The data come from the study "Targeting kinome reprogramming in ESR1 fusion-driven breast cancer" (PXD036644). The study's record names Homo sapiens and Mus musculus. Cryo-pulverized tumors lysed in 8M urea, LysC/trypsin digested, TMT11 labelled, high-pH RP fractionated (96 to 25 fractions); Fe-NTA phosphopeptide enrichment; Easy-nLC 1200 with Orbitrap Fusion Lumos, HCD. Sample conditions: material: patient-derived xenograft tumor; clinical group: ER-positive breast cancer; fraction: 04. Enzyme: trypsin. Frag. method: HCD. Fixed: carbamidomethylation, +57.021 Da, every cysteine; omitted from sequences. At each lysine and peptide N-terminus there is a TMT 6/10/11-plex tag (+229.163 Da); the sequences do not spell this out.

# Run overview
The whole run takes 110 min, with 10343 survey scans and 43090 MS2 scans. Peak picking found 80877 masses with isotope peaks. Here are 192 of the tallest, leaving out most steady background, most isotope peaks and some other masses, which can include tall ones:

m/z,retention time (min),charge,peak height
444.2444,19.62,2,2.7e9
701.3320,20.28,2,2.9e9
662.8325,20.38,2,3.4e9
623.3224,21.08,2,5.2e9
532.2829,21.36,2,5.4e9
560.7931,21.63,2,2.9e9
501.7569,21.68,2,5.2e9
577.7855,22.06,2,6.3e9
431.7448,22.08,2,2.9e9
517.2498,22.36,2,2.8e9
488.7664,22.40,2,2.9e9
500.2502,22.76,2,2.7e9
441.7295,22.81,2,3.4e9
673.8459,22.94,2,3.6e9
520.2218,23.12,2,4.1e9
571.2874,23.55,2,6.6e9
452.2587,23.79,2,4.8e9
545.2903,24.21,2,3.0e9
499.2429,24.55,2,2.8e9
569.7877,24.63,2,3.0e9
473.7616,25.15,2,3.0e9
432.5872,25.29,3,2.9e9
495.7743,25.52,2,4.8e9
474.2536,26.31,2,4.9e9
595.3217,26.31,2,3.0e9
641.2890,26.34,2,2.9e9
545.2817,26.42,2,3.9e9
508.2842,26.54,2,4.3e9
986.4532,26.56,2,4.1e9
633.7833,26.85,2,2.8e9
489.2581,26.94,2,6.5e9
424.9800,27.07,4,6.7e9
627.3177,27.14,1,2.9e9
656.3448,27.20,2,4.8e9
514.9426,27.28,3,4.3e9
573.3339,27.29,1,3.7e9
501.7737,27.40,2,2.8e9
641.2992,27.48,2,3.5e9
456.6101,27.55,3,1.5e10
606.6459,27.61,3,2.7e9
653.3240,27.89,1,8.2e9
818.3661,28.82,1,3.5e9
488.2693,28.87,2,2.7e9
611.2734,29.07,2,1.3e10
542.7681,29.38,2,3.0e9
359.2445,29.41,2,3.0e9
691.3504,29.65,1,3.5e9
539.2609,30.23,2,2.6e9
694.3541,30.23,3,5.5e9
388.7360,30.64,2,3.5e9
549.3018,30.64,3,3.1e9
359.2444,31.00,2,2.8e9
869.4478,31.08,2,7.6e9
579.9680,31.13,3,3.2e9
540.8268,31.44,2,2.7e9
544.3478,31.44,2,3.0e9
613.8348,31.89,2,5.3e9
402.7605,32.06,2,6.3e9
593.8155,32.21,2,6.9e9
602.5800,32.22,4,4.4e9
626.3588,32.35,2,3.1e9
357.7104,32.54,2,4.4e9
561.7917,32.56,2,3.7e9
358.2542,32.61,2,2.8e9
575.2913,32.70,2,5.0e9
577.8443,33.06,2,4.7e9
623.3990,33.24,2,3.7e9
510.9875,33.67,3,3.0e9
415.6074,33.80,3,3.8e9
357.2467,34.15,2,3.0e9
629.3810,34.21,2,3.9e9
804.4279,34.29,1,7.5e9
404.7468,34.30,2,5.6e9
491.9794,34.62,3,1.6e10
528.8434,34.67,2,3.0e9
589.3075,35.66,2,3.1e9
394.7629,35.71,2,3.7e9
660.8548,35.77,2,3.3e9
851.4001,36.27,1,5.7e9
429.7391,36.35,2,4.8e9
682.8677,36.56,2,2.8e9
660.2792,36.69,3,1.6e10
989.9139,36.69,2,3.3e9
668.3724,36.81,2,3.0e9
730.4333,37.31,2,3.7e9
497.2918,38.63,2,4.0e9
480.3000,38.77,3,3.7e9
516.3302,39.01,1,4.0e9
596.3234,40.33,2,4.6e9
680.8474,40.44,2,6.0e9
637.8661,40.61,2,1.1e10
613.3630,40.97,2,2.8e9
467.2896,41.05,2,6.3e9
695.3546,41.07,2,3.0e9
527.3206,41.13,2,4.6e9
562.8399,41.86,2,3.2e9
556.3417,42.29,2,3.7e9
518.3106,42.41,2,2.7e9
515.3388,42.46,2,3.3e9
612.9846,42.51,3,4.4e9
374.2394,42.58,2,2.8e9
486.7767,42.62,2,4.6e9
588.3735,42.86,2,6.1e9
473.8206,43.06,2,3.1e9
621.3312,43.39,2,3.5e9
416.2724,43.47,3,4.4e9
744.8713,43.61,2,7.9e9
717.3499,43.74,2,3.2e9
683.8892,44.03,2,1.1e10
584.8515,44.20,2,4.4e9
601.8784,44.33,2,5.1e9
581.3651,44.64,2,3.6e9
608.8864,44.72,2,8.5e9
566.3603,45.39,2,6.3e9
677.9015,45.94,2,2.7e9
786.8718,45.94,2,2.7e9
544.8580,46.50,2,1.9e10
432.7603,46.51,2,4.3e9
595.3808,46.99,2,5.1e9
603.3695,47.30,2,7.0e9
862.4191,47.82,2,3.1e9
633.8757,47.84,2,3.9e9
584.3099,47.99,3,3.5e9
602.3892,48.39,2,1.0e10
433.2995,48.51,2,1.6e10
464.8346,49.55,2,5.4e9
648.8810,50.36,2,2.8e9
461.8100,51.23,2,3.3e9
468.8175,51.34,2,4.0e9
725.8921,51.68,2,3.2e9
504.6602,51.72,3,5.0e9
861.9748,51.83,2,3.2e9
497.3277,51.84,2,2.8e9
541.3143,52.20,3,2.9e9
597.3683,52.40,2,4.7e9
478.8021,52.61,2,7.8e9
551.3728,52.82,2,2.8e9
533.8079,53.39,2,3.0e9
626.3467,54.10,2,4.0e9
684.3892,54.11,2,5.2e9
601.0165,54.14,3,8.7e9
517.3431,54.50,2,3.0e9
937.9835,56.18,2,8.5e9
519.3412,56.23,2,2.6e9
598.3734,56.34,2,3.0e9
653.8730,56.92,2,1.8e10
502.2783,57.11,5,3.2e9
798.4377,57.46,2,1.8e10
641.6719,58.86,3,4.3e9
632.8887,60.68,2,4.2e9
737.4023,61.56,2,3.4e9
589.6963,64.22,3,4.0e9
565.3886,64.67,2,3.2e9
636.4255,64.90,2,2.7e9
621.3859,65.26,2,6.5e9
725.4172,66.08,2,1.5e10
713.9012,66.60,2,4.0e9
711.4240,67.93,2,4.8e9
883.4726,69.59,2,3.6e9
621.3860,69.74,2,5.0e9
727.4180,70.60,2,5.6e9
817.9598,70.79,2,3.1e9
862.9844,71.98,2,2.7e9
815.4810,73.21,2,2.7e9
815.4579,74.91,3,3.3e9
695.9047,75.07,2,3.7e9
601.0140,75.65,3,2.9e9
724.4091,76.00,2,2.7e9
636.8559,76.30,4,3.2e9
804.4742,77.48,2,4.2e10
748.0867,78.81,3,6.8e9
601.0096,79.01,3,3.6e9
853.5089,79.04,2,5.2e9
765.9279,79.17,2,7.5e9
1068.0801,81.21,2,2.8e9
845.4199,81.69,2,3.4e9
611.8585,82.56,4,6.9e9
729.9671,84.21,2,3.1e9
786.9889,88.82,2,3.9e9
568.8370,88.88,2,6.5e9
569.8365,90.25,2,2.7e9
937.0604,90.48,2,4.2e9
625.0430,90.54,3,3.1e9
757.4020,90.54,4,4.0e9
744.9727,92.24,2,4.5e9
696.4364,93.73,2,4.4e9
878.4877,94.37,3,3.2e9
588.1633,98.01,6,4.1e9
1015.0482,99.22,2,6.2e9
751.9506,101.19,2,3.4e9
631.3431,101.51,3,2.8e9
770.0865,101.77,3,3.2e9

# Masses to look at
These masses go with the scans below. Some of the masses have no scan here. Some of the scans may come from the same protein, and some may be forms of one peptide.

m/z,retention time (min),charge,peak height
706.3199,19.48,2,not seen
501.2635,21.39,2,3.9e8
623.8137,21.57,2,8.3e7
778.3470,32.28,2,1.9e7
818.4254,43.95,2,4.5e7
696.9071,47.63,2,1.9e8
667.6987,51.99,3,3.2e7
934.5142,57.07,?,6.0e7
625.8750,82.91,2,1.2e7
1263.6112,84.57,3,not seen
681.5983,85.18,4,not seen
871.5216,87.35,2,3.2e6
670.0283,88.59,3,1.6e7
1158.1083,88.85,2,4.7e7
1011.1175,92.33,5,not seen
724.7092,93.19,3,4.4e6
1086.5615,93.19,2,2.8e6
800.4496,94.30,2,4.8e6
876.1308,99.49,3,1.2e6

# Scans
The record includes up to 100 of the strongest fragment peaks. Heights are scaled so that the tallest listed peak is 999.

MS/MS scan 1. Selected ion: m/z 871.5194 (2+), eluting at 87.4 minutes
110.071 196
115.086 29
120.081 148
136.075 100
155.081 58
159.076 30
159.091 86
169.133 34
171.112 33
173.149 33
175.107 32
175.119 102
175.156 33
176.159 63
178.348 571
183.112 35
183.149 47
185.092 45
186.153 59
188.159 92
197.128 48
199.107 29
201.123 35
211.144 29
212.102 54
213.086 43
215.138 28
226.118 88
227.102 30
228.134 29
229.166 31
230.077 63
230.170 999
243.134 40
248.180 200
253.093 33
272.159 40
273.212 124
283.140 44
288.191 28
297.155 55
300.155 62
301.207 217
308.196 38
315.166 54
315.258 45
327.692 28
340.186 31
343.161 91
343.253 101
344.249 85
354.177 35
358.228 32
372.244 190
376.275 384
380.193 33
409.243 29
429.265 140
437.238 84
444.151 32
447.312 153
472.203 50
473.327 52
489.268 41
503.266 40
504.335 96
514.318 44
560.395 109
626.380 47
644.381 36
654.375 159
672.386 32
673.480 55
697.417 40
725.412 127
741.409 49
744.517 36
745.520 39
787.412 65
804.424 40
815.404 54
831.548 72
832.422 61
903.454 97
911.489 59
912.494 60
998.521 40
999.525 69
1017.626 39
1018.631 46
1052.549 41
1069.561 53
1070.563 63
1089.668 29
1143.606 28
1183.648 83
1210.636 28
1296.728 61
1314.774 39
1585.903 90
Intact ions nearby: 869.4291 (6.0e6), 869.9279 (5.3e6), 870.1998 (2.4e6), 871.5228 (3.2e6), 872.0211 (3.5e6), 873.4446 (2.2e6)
Ion assignments: 376.275 y1, 447.312 y2, 560.395 y3, 673.480 y4, 744.517 y5, 831.548 y6, 1017.626 y7, 301.207 b1, 372.244 b2, 429.265 b3, 654.375 b5, 725.412 b6, 911.489 b7, 998.521 b8, 1069.561 b9, 273.212 a1, 344.249 a2, 626.380 a5, 697.417 a6, 226.118 internal AGP, 272.159 internal SAL, 283.140 internal GPQ, 297.155 internal PQA, 354.177 internal AGPQ, 159.091 imm W, 230.170 whole tag, 912.494 b7 isotope, 1018.631 y7 isotope, 1070.563 b9 isotope
Putative peptide: AAGPQAWSALLAK (99%)
From: Isoform 2 of Diacylglycerol kinase zeta (DGKZ, Q13574-1, Homo sapiens)

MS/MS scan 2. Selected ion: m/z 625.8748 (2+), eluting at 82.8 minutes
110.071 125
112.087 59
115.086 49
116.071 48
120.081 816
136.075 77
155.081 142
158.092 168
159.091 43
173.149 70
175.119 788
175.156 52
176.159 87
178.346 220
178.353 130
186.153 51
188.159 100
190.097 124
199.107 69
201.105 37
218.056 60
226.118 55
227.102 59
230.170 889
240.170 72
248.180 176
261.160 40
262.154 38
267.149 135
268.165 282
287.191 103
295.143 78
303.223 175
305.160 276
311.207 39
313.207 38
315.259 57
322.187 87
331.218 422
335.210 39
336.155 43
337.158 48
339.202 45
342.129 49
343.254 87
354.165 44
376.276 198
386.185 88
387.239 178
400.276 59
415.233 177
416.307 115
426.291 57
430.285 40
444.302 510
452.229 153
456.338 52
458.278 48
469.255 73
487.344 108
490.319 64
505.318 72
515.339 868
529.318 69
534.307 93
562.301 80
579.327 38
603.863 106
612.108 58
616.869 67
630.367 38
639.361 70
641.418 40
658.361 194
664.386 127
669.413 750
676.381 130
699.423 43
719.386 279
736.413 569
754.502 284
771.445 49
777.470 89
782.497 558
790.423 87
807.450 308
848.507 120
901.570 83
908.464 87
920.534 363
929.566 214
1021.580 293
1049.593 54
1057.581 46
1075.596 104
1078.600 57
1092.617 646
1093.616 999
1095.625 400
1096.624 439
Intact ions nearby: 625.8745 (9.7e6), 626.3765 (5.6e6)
Ion assignments: 175.119 y1, 322.187 y2, 469.255 y3, 639.361 y5, 736.413 y6, 807.450 y7, 920.534 y8, 331.218 b1, 444.302 b2, 515.339 b3, 669.413 b5, 782.497 b6, 929.566 b7, 158.092 y1-NH3, 305.160 y2-NH3, 452.229 y3-NH3, 719.386 y6-NH3, 790.423 y7-NH3, 426.291 b2-H2O, 303.223 a1, 416.307 a2, 487.344 a3, 641.418 a5, 754.502 a6, 901.570 a7, 616.869 precursor-H2O^2+, 155.081 internal PG, 226.118 internal APG, 261.160 internal LF, 267.149 internal FF-CO, 268.165 internal PGL, 295.143 internal FF, 339.202 internal LAPG, 415.233 internal PGLF, 562.301 internal PGLFF, 112.087 imm R-NH3, 120.081 imm F, 230.170 whole tag
Putative peptide: TLAPGLFFR (99%)
From: Dehydrogenase/reductase SDR family member 7B (Dhrs7b, Q99J47, Mus musculus)

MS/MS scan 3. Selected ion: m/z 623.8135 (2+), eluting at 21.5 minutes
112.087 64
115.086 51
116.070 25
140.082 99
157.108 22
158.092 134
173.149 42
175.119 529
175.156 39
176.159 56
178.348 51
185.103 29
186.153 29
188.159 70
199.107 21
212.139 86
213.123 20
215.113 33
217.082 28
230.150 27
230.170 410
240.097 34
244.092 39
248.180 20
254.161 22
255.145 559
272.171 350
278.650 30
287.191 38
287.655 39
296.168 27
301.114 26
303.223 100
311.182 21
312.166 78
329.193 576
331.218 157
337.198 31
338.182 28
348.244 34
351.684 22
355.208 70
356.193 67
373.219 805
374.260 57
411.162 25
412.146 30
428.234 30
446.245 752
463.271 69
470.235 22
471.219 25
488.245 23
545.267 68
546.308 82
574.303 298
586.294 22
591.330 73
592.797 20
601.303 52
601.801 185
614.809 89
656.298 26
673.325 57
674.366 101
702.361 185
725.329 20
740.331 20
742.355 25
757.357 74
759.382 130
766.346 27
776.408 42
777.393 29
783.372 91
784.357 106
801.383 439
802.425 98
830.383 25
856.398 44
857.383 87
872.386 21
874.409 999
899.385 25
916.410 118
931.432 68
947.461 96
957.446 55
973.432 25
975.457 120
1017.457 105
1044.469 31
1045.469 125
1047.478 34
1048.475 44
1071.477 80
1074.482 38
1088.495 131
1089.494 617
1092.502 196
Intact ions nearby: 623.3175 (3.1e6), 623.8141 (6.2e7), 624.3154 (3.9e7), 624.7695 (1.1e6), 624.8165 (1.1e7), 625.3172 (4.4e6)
Ion assignments: 175.119 y1, 272.171 y2, 373.219 y3, 488.245 y4, 545.267 y5, 673.325 y6, 801.383 y7, 916.410 y8, 331.218 b1, 446.245 b2, 574.303 b3, 702.361 b4, 759.382 b5, 874.409 b6, 975.457 b7, 157.108 y1-H2O, 158.092 y1-NH3, 254.161 y2-H2O, 255.145 y2-NH3, 355.208 y3-H2O, 356.193 y3-NH3, 470.235 y4-H2O, 471.219 y4-NH3, 656.298 y6-NH3, 783.372 y7-H2O, 784.357 y7-NH3, 899.385 y8-NH3, 428.234 b2-H2O, 742.355 b5-NH3, 856.398 b6-H2O, 857.383 b6-NH3, 957.446 b7-H2O, 303.223 a1, 546.308 a3, 674.366 a4, 947.461 a7, 614.809 precursor-H2O^2+, 199.107 internal TP, 217.082 internal DT, 244.092 internal DQ, 301.114 internal QGD, 112.087 imm R-NH3, 230.170 whole tag
Putative peptide: TDQQGDTPR (99%)
From: Isoform 2 of Diacylglycerol kinase zeta (DGKZ, Q13574-1, Homo sapiens) (or a close relative)

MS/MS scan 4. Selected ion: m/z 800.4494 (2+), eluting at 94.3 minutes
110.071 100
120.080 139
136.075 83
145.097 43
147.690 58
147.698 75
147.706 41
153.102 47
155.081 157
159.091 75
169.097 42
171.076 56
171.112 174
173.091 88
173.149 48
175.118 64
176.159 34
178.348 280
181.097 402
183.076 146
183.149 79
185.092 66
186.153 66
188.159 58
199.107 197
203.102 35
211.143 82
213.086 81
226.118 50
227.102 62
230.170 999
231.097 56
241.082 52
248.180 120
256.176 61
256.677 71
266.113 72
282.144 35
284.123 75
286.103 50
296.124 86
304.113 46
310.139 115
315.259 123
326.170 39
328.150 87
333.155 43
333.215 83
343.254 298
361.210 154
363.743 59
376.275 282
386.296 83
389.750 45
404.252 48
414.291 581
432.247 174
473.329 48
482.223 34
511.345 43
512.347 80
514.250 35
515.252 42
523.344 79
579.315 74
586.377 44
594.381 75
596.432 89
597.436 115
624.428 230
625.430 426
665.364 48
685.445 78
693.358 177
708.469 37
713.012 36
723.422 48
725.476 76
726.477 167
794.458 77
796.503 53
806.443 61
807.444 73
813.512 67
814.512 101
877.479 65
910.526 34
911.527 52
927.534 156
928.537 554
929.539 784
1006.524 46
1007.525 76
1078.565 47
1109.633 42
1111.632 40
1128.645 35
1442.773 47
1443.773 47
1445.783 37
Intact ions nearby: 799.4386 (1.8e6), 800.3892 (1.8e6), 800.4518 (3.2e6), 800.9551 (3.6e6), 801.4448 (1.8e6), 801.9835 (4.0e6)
Ion assignments: 376.275 y1, 523.344 y2, 594.381 y3, 723.422 y4, 794.458 y5, 361.210 b1, 432.247 b2, 579.315 b3, 693.358 b4, 806.443 b5, 877.479 b6, 1006.524 b7, 333.215 a1, 404.252 a2, 665.364 a4, 120.080 imm F, 230.170 whole tag
Putative peptide: MAFNIAEAFK (90%)
From: E3 ubiquitin-protein ligase TRIM13 (TRIM13, O60858, Homo sapiens)

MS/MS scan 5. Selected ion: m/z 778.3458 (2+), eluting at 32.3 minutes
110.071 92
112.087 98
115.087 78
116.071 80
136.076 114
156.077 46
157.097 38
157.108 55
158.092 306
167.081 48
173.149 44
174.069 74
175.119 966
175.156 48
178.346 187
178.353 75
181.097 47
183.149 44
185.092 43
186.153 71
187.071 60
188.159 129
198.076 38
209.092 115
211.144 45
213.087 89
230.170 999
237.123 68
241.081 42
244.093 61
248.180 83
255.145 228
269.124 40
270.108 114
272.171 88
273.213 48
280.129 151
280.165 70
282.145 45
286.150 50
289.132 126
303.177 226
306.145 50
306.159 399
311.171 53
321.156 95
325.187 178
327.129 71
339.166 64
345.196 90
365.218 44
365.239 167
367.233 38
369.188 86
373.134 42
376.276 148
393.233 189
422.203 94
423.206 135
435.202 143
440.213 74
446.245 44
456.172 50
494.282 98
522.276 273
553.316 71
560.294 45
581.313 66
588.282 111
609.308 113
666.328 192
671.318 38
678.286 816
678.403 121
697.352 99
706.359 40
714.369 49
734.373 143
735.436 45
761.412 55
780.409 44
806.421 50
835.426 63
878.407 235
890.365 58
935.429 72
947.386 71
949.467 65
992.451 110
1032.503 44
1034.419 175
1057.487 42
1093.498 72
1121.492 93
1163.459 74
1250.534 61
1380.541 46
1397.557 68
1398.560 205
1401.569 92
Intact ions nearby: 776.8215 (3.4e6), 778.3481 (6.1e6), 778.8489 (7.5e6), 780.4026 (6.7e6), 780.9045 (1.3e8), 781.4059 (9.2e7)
Ion assignments: 175.119 y1, 306.159 y2, 435.202 y3, 678.286 y6, 890.365 y8, 947.386 y9, 1034.419 y10, 1163.459 y11, 393.233 b1, 522.276 b2, 609.308 b3, 666.328 b4, 878.407 b6, 935.429 b7, 992.451 b8, 1121.492 b9, 1250.534 b10, 157.108 y1-H2O, 158.092 y1-NH3, 289.132 y2-NH3, 365.239 a1, 494.282 a2, 581.313 a3, 1093.498 a9, 185.092 internal PD-CO, 187.071 internal GE, 213.087 internal PD, 244.093 internal GGE, 270.108 internal GPD, 327.129 internal GPDG, 373.134 internal GGEE, 456.172 internal PDGGE, 112.087 imm R-NH3, 136.076 imm Y, 230.170 whole tag
Putative peptide: YESGPDGGEEMR (99%)
From: a variant or close relative of Kinesin light chain 1 (KLC1, Q07866, Homo sapiens)

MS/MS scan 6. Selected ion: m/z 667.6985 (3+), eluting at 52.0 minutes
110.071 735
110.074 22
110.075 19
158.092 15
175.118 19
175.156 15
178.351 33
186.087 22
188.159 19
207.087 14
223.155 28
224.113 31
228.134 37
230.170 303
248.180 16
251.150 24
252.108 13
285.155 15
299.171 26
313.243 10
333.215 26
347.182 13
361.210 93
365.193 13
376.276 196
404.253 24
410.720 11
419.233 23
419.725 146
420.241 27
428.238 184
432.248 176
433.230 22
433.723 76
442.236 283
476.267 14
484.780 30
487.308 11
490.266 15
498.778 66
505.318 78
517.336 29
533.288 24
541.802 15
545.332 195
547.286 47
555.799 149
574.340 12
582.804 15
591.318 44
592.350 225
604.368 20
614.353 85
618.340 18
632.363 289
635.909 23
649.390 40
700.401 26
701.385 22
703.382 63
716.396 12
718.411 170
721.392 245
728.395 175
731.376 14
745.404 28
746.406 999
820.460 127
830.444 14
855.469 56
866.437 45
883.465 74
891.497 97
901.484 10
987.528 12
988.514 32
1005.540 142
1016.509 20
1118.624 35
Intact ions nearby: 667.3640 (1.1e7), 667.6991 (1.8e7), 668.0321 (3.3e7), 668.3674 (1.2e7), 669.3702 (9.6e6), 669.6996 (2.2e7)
Ion assignments: 376.276 y1, 505.318 y2, 592.350 y3, 721.392 y4, 820.460 y5, 891.497 y6, 1005.540 y7, 1118.624 y8, 361.210 b1, 432.248 b2, 545.332 b3, 632.363 b4, 746.406 b5, 883.465 b6, 442.236 b6^2+, 498.778 b7^2+, 555.799 b8^2+, 591.318 b9^2+, 487.308 y2-H2O, 574.340 y3-H2O, 703.382 y4-H2O, 987.528 y7-H2O, 988.514 y7-NH3, 614.353 b4-H2O, 728.395 b5-H2O, 866.437 b6-NH3, 433.230 b6-H2O^2+, 433.723 b6-NH3^2+, 490.266 b7-NH3^2+, 547.286 b8-NH3^2+, 582.804 b9-NH3^2+, 333.215 a1, 404.253 a2, 517.336 a3, 604.368 a4, 718.411 a5, 855.469 a6, 158.092 internal NA-CO, 186.087 internal NA, 223.155 internal HL-CO, 224.113 internal NH-CO, 228.134 internal LN, 251.150 internal HL, 252.108 internal NH, 285.155 internal NAV, 299.171 internal LNA, 365.193 internal NHL, 110.071 imm H, 230.170 whole tag
Putative peptide: MALSNHLNAVESEK (99%)
From: Kinesin light chain 1 (KLC1, Q07866, Homo sapiens)

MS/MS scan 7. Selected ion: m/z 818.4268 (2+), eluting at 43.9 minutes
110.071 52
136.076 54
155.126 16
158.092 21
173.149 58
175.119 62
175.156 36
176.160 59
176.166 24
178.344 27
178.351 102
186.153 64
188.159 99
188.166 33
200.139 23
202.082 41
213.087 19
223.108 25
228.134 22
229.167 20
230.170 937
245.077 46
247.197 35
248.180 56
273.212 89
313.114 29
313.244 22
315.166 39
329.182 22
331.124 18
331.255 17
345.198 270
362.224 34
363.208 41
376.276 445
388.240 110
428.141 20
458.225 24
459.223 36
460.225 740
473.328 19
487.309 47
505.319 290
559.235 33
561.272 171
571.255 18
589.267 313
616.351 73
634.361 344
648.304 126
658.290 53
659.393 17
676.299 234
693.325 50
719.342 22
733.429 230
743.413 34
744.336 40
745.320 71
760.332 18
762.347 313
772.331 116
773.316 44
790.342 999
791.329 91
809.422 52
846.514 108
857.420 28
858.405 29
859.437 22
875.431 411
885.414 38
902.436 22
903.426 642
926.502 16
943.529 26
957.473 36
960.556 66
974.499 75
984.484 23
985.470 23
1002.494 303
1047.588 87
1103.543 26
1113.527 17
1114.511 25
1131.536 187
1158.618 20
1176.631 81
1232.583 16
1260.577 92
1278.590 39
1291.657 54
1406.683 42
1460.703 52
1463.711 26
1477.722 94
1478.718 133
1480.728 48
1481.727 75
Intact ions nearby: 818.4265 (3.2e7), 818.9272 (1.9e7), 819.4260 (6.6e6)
Ion assignments: 376.276 y1, 505.319 y2, 634.361 y3, 733.429 y4, 846.514 y5, 960.556 y6, 1047.588 y7, 1176.631 y8, 1291.657 y9, 345.198 b1, 460.225 b2, 589.267 b3, 676.299 b4, 790.342 b5, 903.426 b6, 1002.494 b7, 1131.536 b8, 1260.577 b9, 487.309 y2-H2O, 616.351 y3-H2O, 943.529 y6-NH3, 1158.618 y8-H2O, 571.255 b3-H2O, 658.290 b4-H2O, 772.331 b5-H2O, 773.316 b5-NH3, 885.414 b6-H2O, 984.484 b7-H2O, 985.470 b7-NH3, 1113.527 b8-H2O, 1114.511 b8-NH3, 561.272 a3, 648.304 a4, 762.347 a5, 875.431 a6, 974.499 a7, 1103.543 a8, 1232.583 a9, 809.422 precursor-H2O^2+, 200.139 internal NL-CO, 202.082 internal SN, 228.134 internal NL, 245.077 internal DE, 313.114 internal ESN-H2O, 315.166 internal SNL, 331.124 internal ESN, 230.170 whole tag
Putative peptide: DDESNLVEEK (99%)
From: Kinesin light chain 1 (KLC1, Q07866, Homo sapiens)

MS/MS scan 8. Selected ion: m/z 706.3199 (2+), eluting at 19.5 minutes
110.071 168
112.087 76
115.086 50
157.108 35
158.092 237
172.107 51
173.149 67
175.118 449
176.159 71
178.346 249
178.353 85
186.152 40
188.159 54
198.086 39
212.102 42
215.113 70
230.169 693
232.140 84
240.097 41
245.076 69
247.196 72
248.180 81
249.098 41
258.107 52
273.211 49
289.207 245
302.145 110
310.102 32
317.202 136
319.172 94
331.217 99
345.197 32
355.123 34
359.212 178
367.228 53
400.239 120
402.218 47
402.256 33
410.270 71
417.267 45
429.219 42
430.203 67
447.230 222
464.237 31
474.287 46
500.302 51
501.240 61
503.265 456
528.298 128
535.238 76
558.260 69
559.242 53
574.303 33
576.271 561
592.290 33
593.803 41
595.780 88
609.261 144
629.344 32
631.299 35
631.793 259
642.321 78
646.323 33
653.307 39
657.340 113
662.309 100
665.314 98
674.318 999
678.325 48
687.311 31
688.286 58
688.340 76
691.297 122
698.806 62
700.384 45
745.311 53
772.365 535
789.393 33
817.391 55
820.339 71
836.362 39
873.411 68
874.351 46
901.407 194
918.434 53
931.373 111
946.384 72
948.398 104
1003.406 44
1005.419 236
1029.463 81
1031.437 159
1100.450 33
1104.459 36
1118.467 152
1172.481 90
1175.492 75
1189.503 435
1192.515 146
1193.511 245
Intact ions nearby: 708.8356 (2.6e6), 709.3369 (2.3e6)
Ion assignments: 175.118 y1, 232.140 y2, 319.172 y3, 447.230 y4, 576.271 y5, 691.297 y6, 820.339 y7, 948.398 y8, 317.202 b1, 464.237 b2, 592.290 b3, 836.362 b5, 157.108 y1-H2O, 158.092 y1-NH3, 215.113 y2-NH3, 302.145 y3-NH3, 429.219 y4-H2O, 430.203 y4-NH3, 558.260 y5-H2O, 559.242 y5-NH3, 931.373 y8-NH3, 1031.437 y9-CH4SO, 400.239 b2-CH4SO, 528.298 b3-CH4SO, 657.340 b4-CH4SO, 772.365 b5-CH4SO, 901.407 b6-CH4SO, 1029.463 b7-CH4SO, 289.207 a1, 674.318 precursor-CH4SO^2+, 112.087 imm R-NH3, 230.169 whole tag
Putative peptide: SM[+15.9949]QEDEQSGR (99%)
From: Vesicle-trafficking protein SEC22b (SEC22B, O75396, Homo sapiens)

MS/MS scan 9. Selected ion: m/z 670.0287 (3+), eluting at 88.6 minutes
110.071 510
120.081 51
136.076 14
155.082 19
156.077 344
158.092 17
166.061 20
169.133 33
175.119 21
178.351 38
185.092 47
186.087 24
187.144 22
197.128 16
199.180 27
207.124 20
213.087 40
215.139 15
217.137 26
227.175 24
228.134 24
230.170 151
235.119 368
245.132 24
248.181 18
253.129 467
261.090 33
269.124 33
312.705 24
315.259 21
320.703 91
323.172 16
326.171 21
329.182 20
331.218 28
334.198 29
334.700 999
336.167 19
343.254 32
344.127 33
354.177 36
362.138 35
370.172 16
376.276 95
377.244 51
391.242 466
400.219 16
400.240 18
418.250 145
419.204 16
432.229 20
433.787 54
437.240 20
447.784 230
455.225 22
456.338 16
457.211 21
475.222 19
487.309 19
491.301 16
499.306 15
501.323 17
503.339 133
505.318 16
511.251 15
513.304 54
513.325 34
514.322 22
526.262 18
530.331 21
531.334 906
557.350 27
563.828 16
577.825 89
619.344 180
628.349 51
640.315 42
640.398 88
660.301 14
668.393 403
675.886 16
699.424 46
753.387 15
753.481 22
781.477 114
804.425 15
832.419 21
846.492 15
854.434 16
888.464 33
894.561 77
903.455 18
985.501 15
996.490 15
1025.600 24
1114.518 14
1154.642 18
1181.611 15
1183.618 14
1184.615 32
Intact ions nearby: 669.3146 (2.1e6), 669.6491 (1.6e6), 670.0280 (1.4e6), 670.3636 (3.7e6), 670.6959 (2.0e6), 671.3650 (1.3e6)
Ion assignments: 156.077 y1, 253.129 y2, 354.177 y3, 455.225 y4, 526.262 y5, 753.387 y7, 854.434 y8, 1114.518 y10, 331.218 b1, 418.250 b2, 531.334 b3, 668.393 b4, 334.700 b4^2+, 781.477 b5, 391.242 b5^2+, 894.561 b6, 447.784 b6^2+, 1025.600 b7, 513.304 b7^2+, 1154.642 b8, 577.825 b8^2+, 628.349 b9^2+, 235.119 y2-H2O, 336.167 y3-H2O, 400.240 b2-H2O, 513.325 b3-H2O, 619.344 b9-H2O^2+, 675.886 b10-H2O^2+, 503.339 a3, 640.398 a4, 753.481 a5, 158.092 internal NA-CO, 186.087 internal NA, 187.144 internal TL-CO, 197.128 internal TL-H2O, 199.180 internal LL-CO, 215.139 internal TL, 217.137 internal LM-CO, 227.175 internal LL, 228.134 internal LN, 245.132 internal LM, 261.090 internal ME, 329.182 internal TLN, 344.127 internal MET-H2O, 362.138 internal MET, 400.219 internal TLNA, 475.222 internal LMET, 110.071 imm H, 230.170 whole tag
Putative peptide: TSLHLLMETLNATTPH (99%)
From: Unconventional myosin-Vb (MYO5B, Q9ULV0, Homo sapiens)

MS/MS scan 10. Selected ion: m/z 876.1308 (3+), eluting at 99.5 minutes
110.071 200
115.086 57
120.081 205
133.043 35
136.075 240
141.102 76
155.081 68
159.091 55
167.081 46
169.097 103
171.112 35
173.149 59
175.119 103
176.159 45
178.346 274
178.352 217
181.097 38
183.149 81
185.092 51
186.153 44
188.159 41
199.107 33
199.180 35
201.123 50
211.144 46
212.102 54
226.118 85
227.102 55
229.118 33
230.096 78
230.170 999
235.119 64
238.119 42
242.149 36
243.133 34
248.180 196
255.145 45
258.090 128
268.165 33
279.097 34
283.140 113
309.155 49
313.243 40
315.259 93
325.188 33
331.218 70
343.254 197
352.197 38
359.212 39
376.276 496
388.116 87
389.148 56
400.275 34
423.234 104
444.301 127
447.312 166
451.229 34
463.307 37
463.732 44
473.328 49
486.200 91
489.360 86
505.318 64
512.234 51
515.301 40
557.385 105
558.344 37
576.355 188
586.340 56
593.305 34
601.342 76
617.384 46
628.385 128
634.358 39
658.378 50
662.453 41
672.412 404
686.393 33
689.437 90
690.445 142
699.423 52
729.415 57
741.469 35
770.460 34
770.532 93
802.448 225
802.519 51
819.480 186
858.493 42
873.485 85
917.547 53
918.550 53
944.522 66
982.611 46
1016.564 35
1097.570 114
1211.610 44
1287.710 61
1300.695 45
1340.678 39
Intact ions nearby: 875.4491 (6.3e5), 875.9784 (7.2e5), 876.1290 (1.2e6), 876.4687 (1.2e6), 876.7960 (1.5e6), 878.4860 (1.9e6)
Ion assignments: 376.276 y1, 447.312 y2, 576.355 y3, 689.437 y4, 802.519 y5, 917.547 y6, 1287.710 y9, 331.218 b1, 444.301 b2, 557.385 b3, 672.412 b4, 819.480 b5, 1097.570 b7, 1211.610 b8, 558.344 y3-H2O, 389.148 internal CID, 486.200 internal PCID, 120.081 imm F, 133.043 imm C(cam), 136.075 imm Y, 230.170 whole tag, 918.550 y6 isotope
Putative peptide: TLIDFYDNQPCIDLIEAK (99%)
From: Unconventional myosin-Vb (MYO5B, Q9ULV0, Homo sapiens)

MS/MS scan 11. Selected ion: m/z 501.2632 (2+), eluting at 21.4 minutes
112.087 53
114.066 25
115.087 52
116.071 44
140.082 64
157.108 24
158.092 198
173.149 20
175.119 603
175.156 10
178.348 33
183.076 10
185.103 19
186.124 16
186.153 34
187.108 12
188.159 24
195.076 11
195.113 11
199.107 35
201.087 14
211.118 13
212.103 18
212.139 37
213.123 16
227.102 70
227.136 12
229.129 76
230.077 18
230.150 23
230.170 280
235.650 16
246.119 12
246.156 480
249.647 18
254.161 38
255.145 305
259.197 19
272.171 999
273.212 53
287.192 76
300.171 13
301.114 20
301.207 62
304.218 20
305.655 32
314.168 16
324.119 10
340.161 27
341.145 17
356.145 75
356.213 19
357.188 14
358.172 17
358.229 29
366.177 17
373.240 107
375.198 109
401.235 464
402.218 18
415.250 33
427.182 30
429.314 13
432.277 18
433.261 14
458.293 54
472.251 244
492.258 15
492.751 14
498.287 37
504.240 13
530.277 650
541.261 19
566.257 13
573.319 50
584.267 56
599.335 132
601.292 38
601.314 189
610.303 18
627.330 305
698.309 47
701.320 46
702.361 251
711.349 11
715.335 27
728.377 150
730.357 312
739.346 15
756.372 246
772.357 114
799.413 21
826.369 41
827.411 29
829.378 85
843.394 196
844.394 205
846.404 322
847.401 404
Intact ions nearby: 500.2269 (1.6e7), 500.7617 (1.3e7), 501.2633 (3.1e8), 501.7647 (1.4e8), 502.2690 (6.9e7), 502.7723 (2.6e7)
Ion assignments: 175.119 y1, 246.156 y2, 375.198 y3, 504.240 y4, 601.292 y5, 715.335 y6, 358.172 y6^2+, 287.192 b1, 401.235 b2, 498.287 b3, 627.330 b4, 756.372 b5, 827.411 b6, 157.108 y1-H2O, 158.092 y1-NH3, 229.129 y2-NH3, 357.188 y3-H2O, 584.267 y5-NH3, 698.309 y6-NH3, 610.303 b4-NH3, 739.346 b5-NH3, 259.197 a1, 373.240 a2, 599.335 a4, 728.377 a5, 799.413 a6, 492.258 precursor-H2O^2+, 492.751 precursor-NH3^2+, 341.145 internal NPE, 356.145 internal PEE, 427.182 internal PEEA, 112.087 imm R-NH3, 230.170 whole tag
Putative peptide: GNPEEAR (99%)
From: Dehydrogenase/reductase SDR family member 6 (BDH2, Q9BUT1, Homo sapiens)

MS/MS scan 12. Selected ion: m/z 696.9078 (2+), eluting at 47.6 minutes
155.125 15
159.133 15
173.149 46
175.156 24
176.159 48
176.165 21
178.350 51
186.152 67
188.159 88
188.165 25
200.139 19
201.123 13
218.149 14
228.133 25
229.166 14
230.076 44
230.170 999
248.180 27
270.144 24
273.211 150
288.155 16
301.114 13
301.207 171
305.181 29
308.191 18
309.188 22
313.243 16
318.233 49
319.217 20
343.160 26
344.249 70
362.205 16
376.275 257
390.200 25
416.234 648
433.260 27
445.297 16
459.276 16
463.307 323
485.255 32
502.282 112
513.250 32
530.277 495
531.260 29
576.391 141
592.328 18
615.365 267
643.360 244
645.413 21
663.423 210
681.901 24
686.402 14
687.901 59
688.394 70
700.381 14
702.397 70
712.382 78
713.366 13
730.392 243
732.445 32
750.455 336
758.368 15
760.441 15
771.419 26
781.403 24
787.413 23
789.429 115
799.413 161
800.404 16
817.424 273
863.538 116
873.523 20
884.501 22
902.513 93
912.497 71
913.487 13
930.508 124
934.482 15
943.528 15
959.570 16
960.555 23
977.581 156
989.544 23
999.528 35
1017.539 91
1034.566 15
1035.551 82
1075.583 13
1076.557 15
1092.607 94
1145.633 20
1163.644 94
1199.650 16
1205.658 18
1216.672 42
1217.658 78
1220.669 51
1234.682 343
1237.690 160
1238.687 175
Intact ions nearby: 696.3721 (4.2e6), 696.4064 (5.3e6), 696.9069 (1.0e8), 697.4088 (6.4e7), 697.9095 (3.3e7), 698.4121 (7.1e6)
Ion assignments: 376.275 y1, 463.307 y2, 576.391 y3, 663.423 y4, 750.455 y5, 863.538 y6, 977.581 y7, 1092.607 y8, 301.207 b1, 416.234 b2, 530.277 b3, 643.360 b4, 730.392 b5, 817.424 b6, 930.508 b7, 1017.539 b8, 445.297 y2-H2O, 645.413 y4-H2O, 732.445 y5-H2O, 959.570 y7-H2O, 960.555 y7-NH3, 1075.583 y8-NH3, 513.250 b3-NH3, 712.382 b5-H2O, 713.366 b5-NH3, 799.413 b6-H2O, 800.404 b6-NH3, 912.497 b7-H2O, 913.487 b7-NH3, 999.528 b8-H2O, 273.211 a1, 502.282 a3, 615.365 a4, 702.397 a5, 789.429 a6, 902.513 a7, 989.544 a8, 687.901 precursor-H2O^2+, 688.394 precursor-NH3^2+, 200.139 internal NL-CO, 201.123 internal LS, 228.133 internal NL, 230.076 internal N[+0.9840]N, 270.144 internal LSS-H2O, 288.155 internal LSS, 343.160 internal N[+0.9840]NL, 230.170 whole tag
Putative peptide: AN[+0.9840]NLSSLSK (99%)
From: Vesicle-trafficking protein SEC22b (SEC22B, O75396, Homo sapiens)

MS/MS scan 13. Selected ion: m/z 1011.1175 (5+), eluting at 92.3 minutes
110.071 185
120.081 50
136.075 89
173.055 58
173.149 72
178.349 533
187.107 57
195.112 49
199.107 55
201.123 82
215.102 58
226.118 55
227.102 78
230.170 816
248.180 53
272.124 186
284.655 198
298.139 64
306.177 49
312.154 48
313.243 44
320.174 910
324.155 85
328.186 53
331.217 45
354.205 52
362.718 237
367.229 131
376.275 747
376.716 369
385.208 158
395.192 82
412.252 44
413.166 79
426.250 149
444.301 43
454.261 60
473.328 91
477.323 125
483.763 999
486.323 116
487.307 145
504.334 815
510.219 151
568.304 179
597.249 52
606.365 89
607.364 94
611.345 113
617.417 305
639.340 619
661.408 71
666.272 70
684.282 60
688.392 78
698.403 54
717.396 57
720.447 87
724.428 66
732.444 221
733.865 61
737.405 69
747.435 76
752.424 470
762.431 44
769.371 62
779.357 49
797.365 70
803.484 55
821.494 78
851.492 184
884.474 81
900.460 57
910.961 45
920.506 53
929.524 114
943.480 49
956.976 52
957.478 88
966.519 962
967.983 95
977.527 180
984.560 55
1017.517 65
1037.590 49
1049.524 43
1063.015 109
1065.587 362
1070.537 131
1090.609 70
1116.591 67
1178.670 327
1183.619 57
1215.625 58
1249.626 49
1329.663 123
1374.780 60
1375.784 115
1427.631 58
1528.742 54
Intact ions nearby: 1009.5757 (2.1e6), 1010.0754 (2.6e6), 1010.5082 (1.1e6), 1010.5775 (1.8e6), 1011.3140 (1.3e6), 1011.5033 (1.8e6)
Ion assignments: 376.275 y1, 504.334 y2, 617.417 y3, 732.444 y4, 920.506 y6, 977.527 y7, 1090.609 y8, 1249.626 y18^2+, 1329.663 y32^3+, 367.229 b1, 454.261 b2, 568.304 b3, 284.655 b3^2+, 639.340 b4, 320.174 b4^2+, 752.424 b5, 376.716 b5^2+, 851.492 b6, 426.250 b6^2+, 966.519 b7, 483.763 b7^2+, 1065.587 b8, 1178.670 b9, 486.323 y2-H2O, 487.307 y2-NH3, 611.345 a4, 724.428 a5, 1037.590 a8, 187.107 internal VD-CO, 195.112 internal PP, 199.107 internal PE-CO, 201.123 internal SI, 215.102 internal VD, 227.102 internal PE, 298.139 internal PEA, 312.154 internal PDV, 324.155 internal PPE, 328.186 internal LVD, 395.192 internal PPEA, 413.166 internal PEAD, 510.219 internal PPEAD, 597.249 internal PPEADS, 698.403 internal DQKP, 110.071 imm H, 136.075 imm Y, 230.170 whole tag
Putative peptide: HSNALVDVLPPEADSSIMM[+15.9949]LTSDQKPDVM[+15.9949]YADIGGMDIQK (35%); alternatively HSNALVDVLPPEADSSIM[+15.9949]MLTSDQKPDVM[+15.9949]YADIGGMDIQK (35%); alternatively HSNALVDVLPPEADSSIM[+15.9949]M[+15.9949]LTSDQKPDVMYADIGGMDIQK (20%)
From: 26S proteasome regulatory subunit 6B (PSMC4, P43686, Homo sapiens)

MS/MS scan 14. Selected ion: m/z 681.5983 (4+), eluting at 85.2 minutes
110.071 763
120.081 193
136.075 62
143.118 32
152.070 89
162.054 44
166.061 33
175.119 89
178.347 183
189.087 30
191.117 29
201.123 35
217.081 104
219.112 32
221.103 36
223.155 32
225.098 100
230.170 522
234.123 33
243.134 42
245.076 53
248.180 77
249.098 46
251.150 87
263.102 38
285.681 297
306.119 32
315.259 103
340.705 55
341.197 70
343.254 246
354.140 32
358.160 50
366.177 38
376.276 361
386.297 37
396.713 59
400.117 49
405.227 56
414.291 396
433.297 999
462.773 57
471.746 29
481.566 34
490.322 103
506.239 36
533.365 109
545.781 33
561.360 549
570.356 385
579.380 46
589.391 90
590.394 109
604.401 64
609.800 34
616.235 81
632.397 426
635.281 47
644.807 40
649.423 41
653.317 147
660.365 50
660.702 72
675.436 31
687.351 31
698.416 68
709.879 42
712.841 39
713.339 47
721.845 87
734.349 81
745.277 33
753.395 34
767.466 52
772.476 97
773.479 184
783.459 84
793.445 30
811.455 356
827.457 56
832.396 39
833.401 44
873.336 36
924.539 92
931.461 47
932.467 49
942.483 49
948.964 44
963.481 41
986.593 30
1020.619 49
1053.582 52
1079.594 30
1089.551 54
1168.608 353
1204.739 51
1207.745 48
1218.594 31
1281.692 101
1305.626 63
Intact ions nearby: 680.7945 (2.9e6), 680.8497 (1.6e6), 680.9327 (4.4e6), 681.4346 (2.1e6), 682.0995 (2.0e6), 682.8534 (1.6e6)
Ion assignments: -
Putative peptide: no peptide assigned

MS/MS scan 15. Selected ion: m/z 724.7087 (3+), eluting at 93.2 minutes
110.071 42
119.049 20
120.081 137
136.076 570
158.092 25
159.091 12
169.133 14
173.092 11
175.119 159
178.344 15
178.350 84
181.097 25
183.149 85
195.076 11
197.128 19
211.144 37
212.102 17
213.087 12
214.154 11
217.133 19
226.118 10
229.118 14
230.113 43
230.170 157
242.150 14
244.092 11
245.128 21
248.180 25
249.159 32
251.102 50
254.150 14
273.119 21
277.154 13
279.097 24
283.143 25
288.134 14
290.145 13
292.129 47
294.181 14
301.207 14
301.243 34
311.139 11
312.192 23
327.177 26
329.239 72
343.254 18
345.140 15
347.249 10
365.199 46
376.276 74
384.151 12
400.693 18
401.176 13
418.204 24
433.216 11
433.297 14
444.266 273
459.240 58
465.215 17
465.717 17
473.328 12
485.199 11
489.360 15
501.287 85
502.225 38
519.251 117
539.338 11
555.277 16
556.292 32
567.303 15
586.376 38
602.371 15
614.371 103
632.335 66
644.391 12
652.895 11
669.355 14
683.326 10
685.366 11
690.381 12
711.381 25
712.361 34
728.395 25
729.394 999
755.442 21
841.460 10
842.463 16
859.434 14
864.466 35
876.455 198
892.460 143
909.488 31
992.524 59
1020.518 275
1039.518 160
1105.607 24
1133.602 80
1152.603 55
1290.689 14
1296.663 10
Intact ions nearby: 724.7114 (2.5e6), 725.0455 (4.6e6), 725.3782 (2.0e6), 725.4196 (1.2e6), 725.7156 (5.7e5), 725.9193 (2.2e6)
Ion assignments: 175.119 y1, 290.145 y2, 418.204 y3, 519.251 y4, 632.335 y5, 365.199 y6^2+, 876.455 y7, 1039.518 y8, 1152.603 y9, 329.239 b1, 444.266 b2, 501.287 b3, 614.371 b4, 729.394 b5, 892.460 b6, 1020.518 b7, 1133.602 b8, 1296.663 b9, 158.092 y1-NH3, 273.119 y2-NH3, 401.176 y3-NH3, 502.225 y4-NH3, 859.434 y7-NH3, 711.381 b5-H2O, 301.243 a1, 586.376 a4, 864.466 a6, 992.524 a7, 1105.607 a8, 183.149 internal PI-CO, 211.144 internal PI, 212.102 internal TQ-H2O, 214.154 internal QL-CO, 217.133 internal FP-CO, 229.118 internal ID, 230.113 internal TQ, 242.150 internal QL, 244.092 internal QD, 245.128 internal FP, 249.159 internal LY-CO, 251.102 internal DY-CO, 277.154 internal LY, 279.097 internal DY, 283.143 internal YF-CO, 292.129 internal YQ, 294.181 internal PIT-H2O, 311.139 internal YF, 312.192 internal PIT, 345.140 internal TQD, 555.277 internal PITQD, 120.081 imm F, 136.076 imm Y, 230.170 whole tag
Putative peptide: VN[+0.9840]GIDYQLYFPITQDR (99%)
From: Small ribosomal subunit protein uS9m (MRPS9, P82933, Homo sapiens)

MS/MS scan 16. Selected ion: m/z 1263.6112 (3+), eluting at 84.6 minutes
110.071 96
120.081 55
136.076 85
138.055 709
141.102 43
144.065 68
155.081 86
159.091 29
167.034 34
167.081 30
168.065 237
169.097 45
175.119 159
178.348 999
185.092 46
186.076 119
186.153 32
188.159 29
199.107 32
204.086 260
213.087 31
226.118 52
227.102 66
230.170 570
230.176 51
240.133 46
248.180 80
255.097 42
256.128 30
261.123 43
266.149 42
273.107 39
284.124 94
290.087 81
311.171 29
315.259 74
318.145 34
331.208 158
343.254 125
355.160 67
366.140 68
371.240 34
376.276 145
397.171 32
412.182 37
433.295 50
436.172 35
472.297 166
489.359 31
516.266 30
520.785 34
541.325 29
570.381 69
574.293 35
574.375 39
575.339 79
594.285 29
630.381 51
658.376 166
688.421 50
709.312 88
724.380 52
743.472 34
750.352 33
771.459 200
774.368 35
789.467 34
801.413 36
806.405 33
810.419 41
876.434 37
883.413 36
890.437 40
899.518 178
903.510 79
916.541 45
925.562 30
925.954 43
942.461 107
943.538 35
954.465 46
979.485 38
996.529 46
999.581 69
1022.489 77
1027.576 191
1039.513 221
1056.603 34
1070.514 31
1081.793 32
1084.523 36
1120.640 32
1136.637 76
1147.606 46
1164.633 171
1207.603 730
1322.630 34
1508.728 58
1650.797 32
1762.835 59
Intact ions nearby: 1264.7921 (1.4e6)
Ion assignments: 175.119 y1, 331.208 y3, 574.293 y5, 774.368 y7, 942.461 y9, 1039.513 y10, 1207.603 y12, 1322.630 y13, 1508.728 y15, 343.254 b1, 472.297 b2, 658.376 b3, 771.459 b4, 899.518 b5, 1027.576 b6, 1164.633 b7, 724.380 b10^2+, 810.419 b12^2+, 890.437 b13^2+, 925.954 b14^2+, 954.465 b15^2+, 1084.523 b17^2+, 1022.489 y10-NH3, 1147.606 b7-NH3, 801.413 b12-H2O^2+, 1762.835 b13-NH3, 315.259 a1, 630.381 a3, 999.581 a6, 1136.637 a7, 226.118 internal AGP, 240.133 internal PAA, 266.149 internal PAP, 284.124 internal PGE, 318.145 internal GPY, 355.160 internal PGEA, 594.285 internal PPAAEQ, 110.071 imm H, 136.076 imm Y, 159.091 imm W, 230.170 whole tag
Putative peptide: LEWLQQHPGEATCAGPYLSVDPAPPAAEQDVGR (90%)
From: Deoxyhypusine hydroxylase (Dohh, Q99LN9, Mus musculus)

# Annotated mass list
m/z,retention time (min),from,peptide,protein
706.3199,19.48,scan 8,SM[+15.9949]QEDEQSGR,SEC22B
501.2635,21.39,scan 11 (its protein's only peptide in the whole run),GNPEEAR,BDH2 (rests on one peptide)
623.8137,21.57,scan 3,TDQQGDTPR,DGKZ (or a close relative)
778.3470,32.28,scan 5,YESGPDGGEEMR,a variant or close relative of KLC1
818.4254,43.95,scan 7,DDESNLVEEK,KLC1
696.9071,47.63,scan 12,AN[+0.9840]NLSSLSK,SEC22B
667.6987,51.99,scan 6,MALSNHLNAVESEK,KLC1
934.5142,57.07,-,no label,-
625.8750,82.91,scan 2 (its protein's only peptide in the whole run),TLAPGLFFR,Dhrs7b (rests on one peptide)
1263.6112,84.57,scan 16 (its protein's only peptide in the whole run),LEWLQQHPGEATCAGPYLSVDPAPPAAEQDVGR,Dohh (rests on one peptide)
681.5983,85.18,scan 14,no label,-
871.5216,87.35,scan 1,AAGPQAWSALLAK,DGKZ
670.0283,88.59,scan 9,TSLHLLMETLNATTPH,MYO5B
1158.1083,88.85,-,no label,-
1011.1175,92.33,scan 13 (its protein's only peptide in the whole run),HSNALVDVLPPEADSSIMM[+15.9949]LTSDQKPDVM[+15.9949]YADIGGMDIQK (site uncertain),PSMC4 (rests on one peptide)
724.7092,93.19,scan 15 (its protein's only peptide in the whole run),VN[+0.9840]GIDYQLYFPITQDR,MRPS9 (rests on one peptide)
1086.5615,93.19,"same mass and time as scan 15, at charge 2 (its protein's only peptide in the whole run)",VN[+0.9840]GIDYQLYFPITQDR,MRPS9 (rests on one peptide)
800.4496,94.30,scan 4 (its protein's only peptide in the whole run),MAFNIAEAFK,TRIM13 (rests on one peptide)
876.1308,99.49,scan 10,TLIDFYDNQPCIDLIEAK,MYO5B

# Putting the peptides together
- Scans 1 and 3: 2 peptides of Isoform 2 of Diacylglycerol kinase zeta (DGKZ, Q13574-1, Homo sapiens). These scans cover residues 232-244 and 1076-1084 of its 1117 residues. 1 of the peptides could also come from a close relative.
- Scans 5, 6 and 7: 3 peptides of Kinesin light chain 1 (KLC1, Q07866, Homo sapiens) or of its close relatives.
- Scans 8 and 12: 2 peptides of Vesicle-trafficking protein SEC22b (SEC22B, O75396, Homo sapiens). These scans cover residues 19-28 and 170-178 of its 215 residues.
- Scans 9 and 10: 2 peptides of Unconventional myosin-Vb (MYO5B, Q9ULV0, Homo sapiens). These scans cover residues 486-503 and 638-653 of its 1848 residues.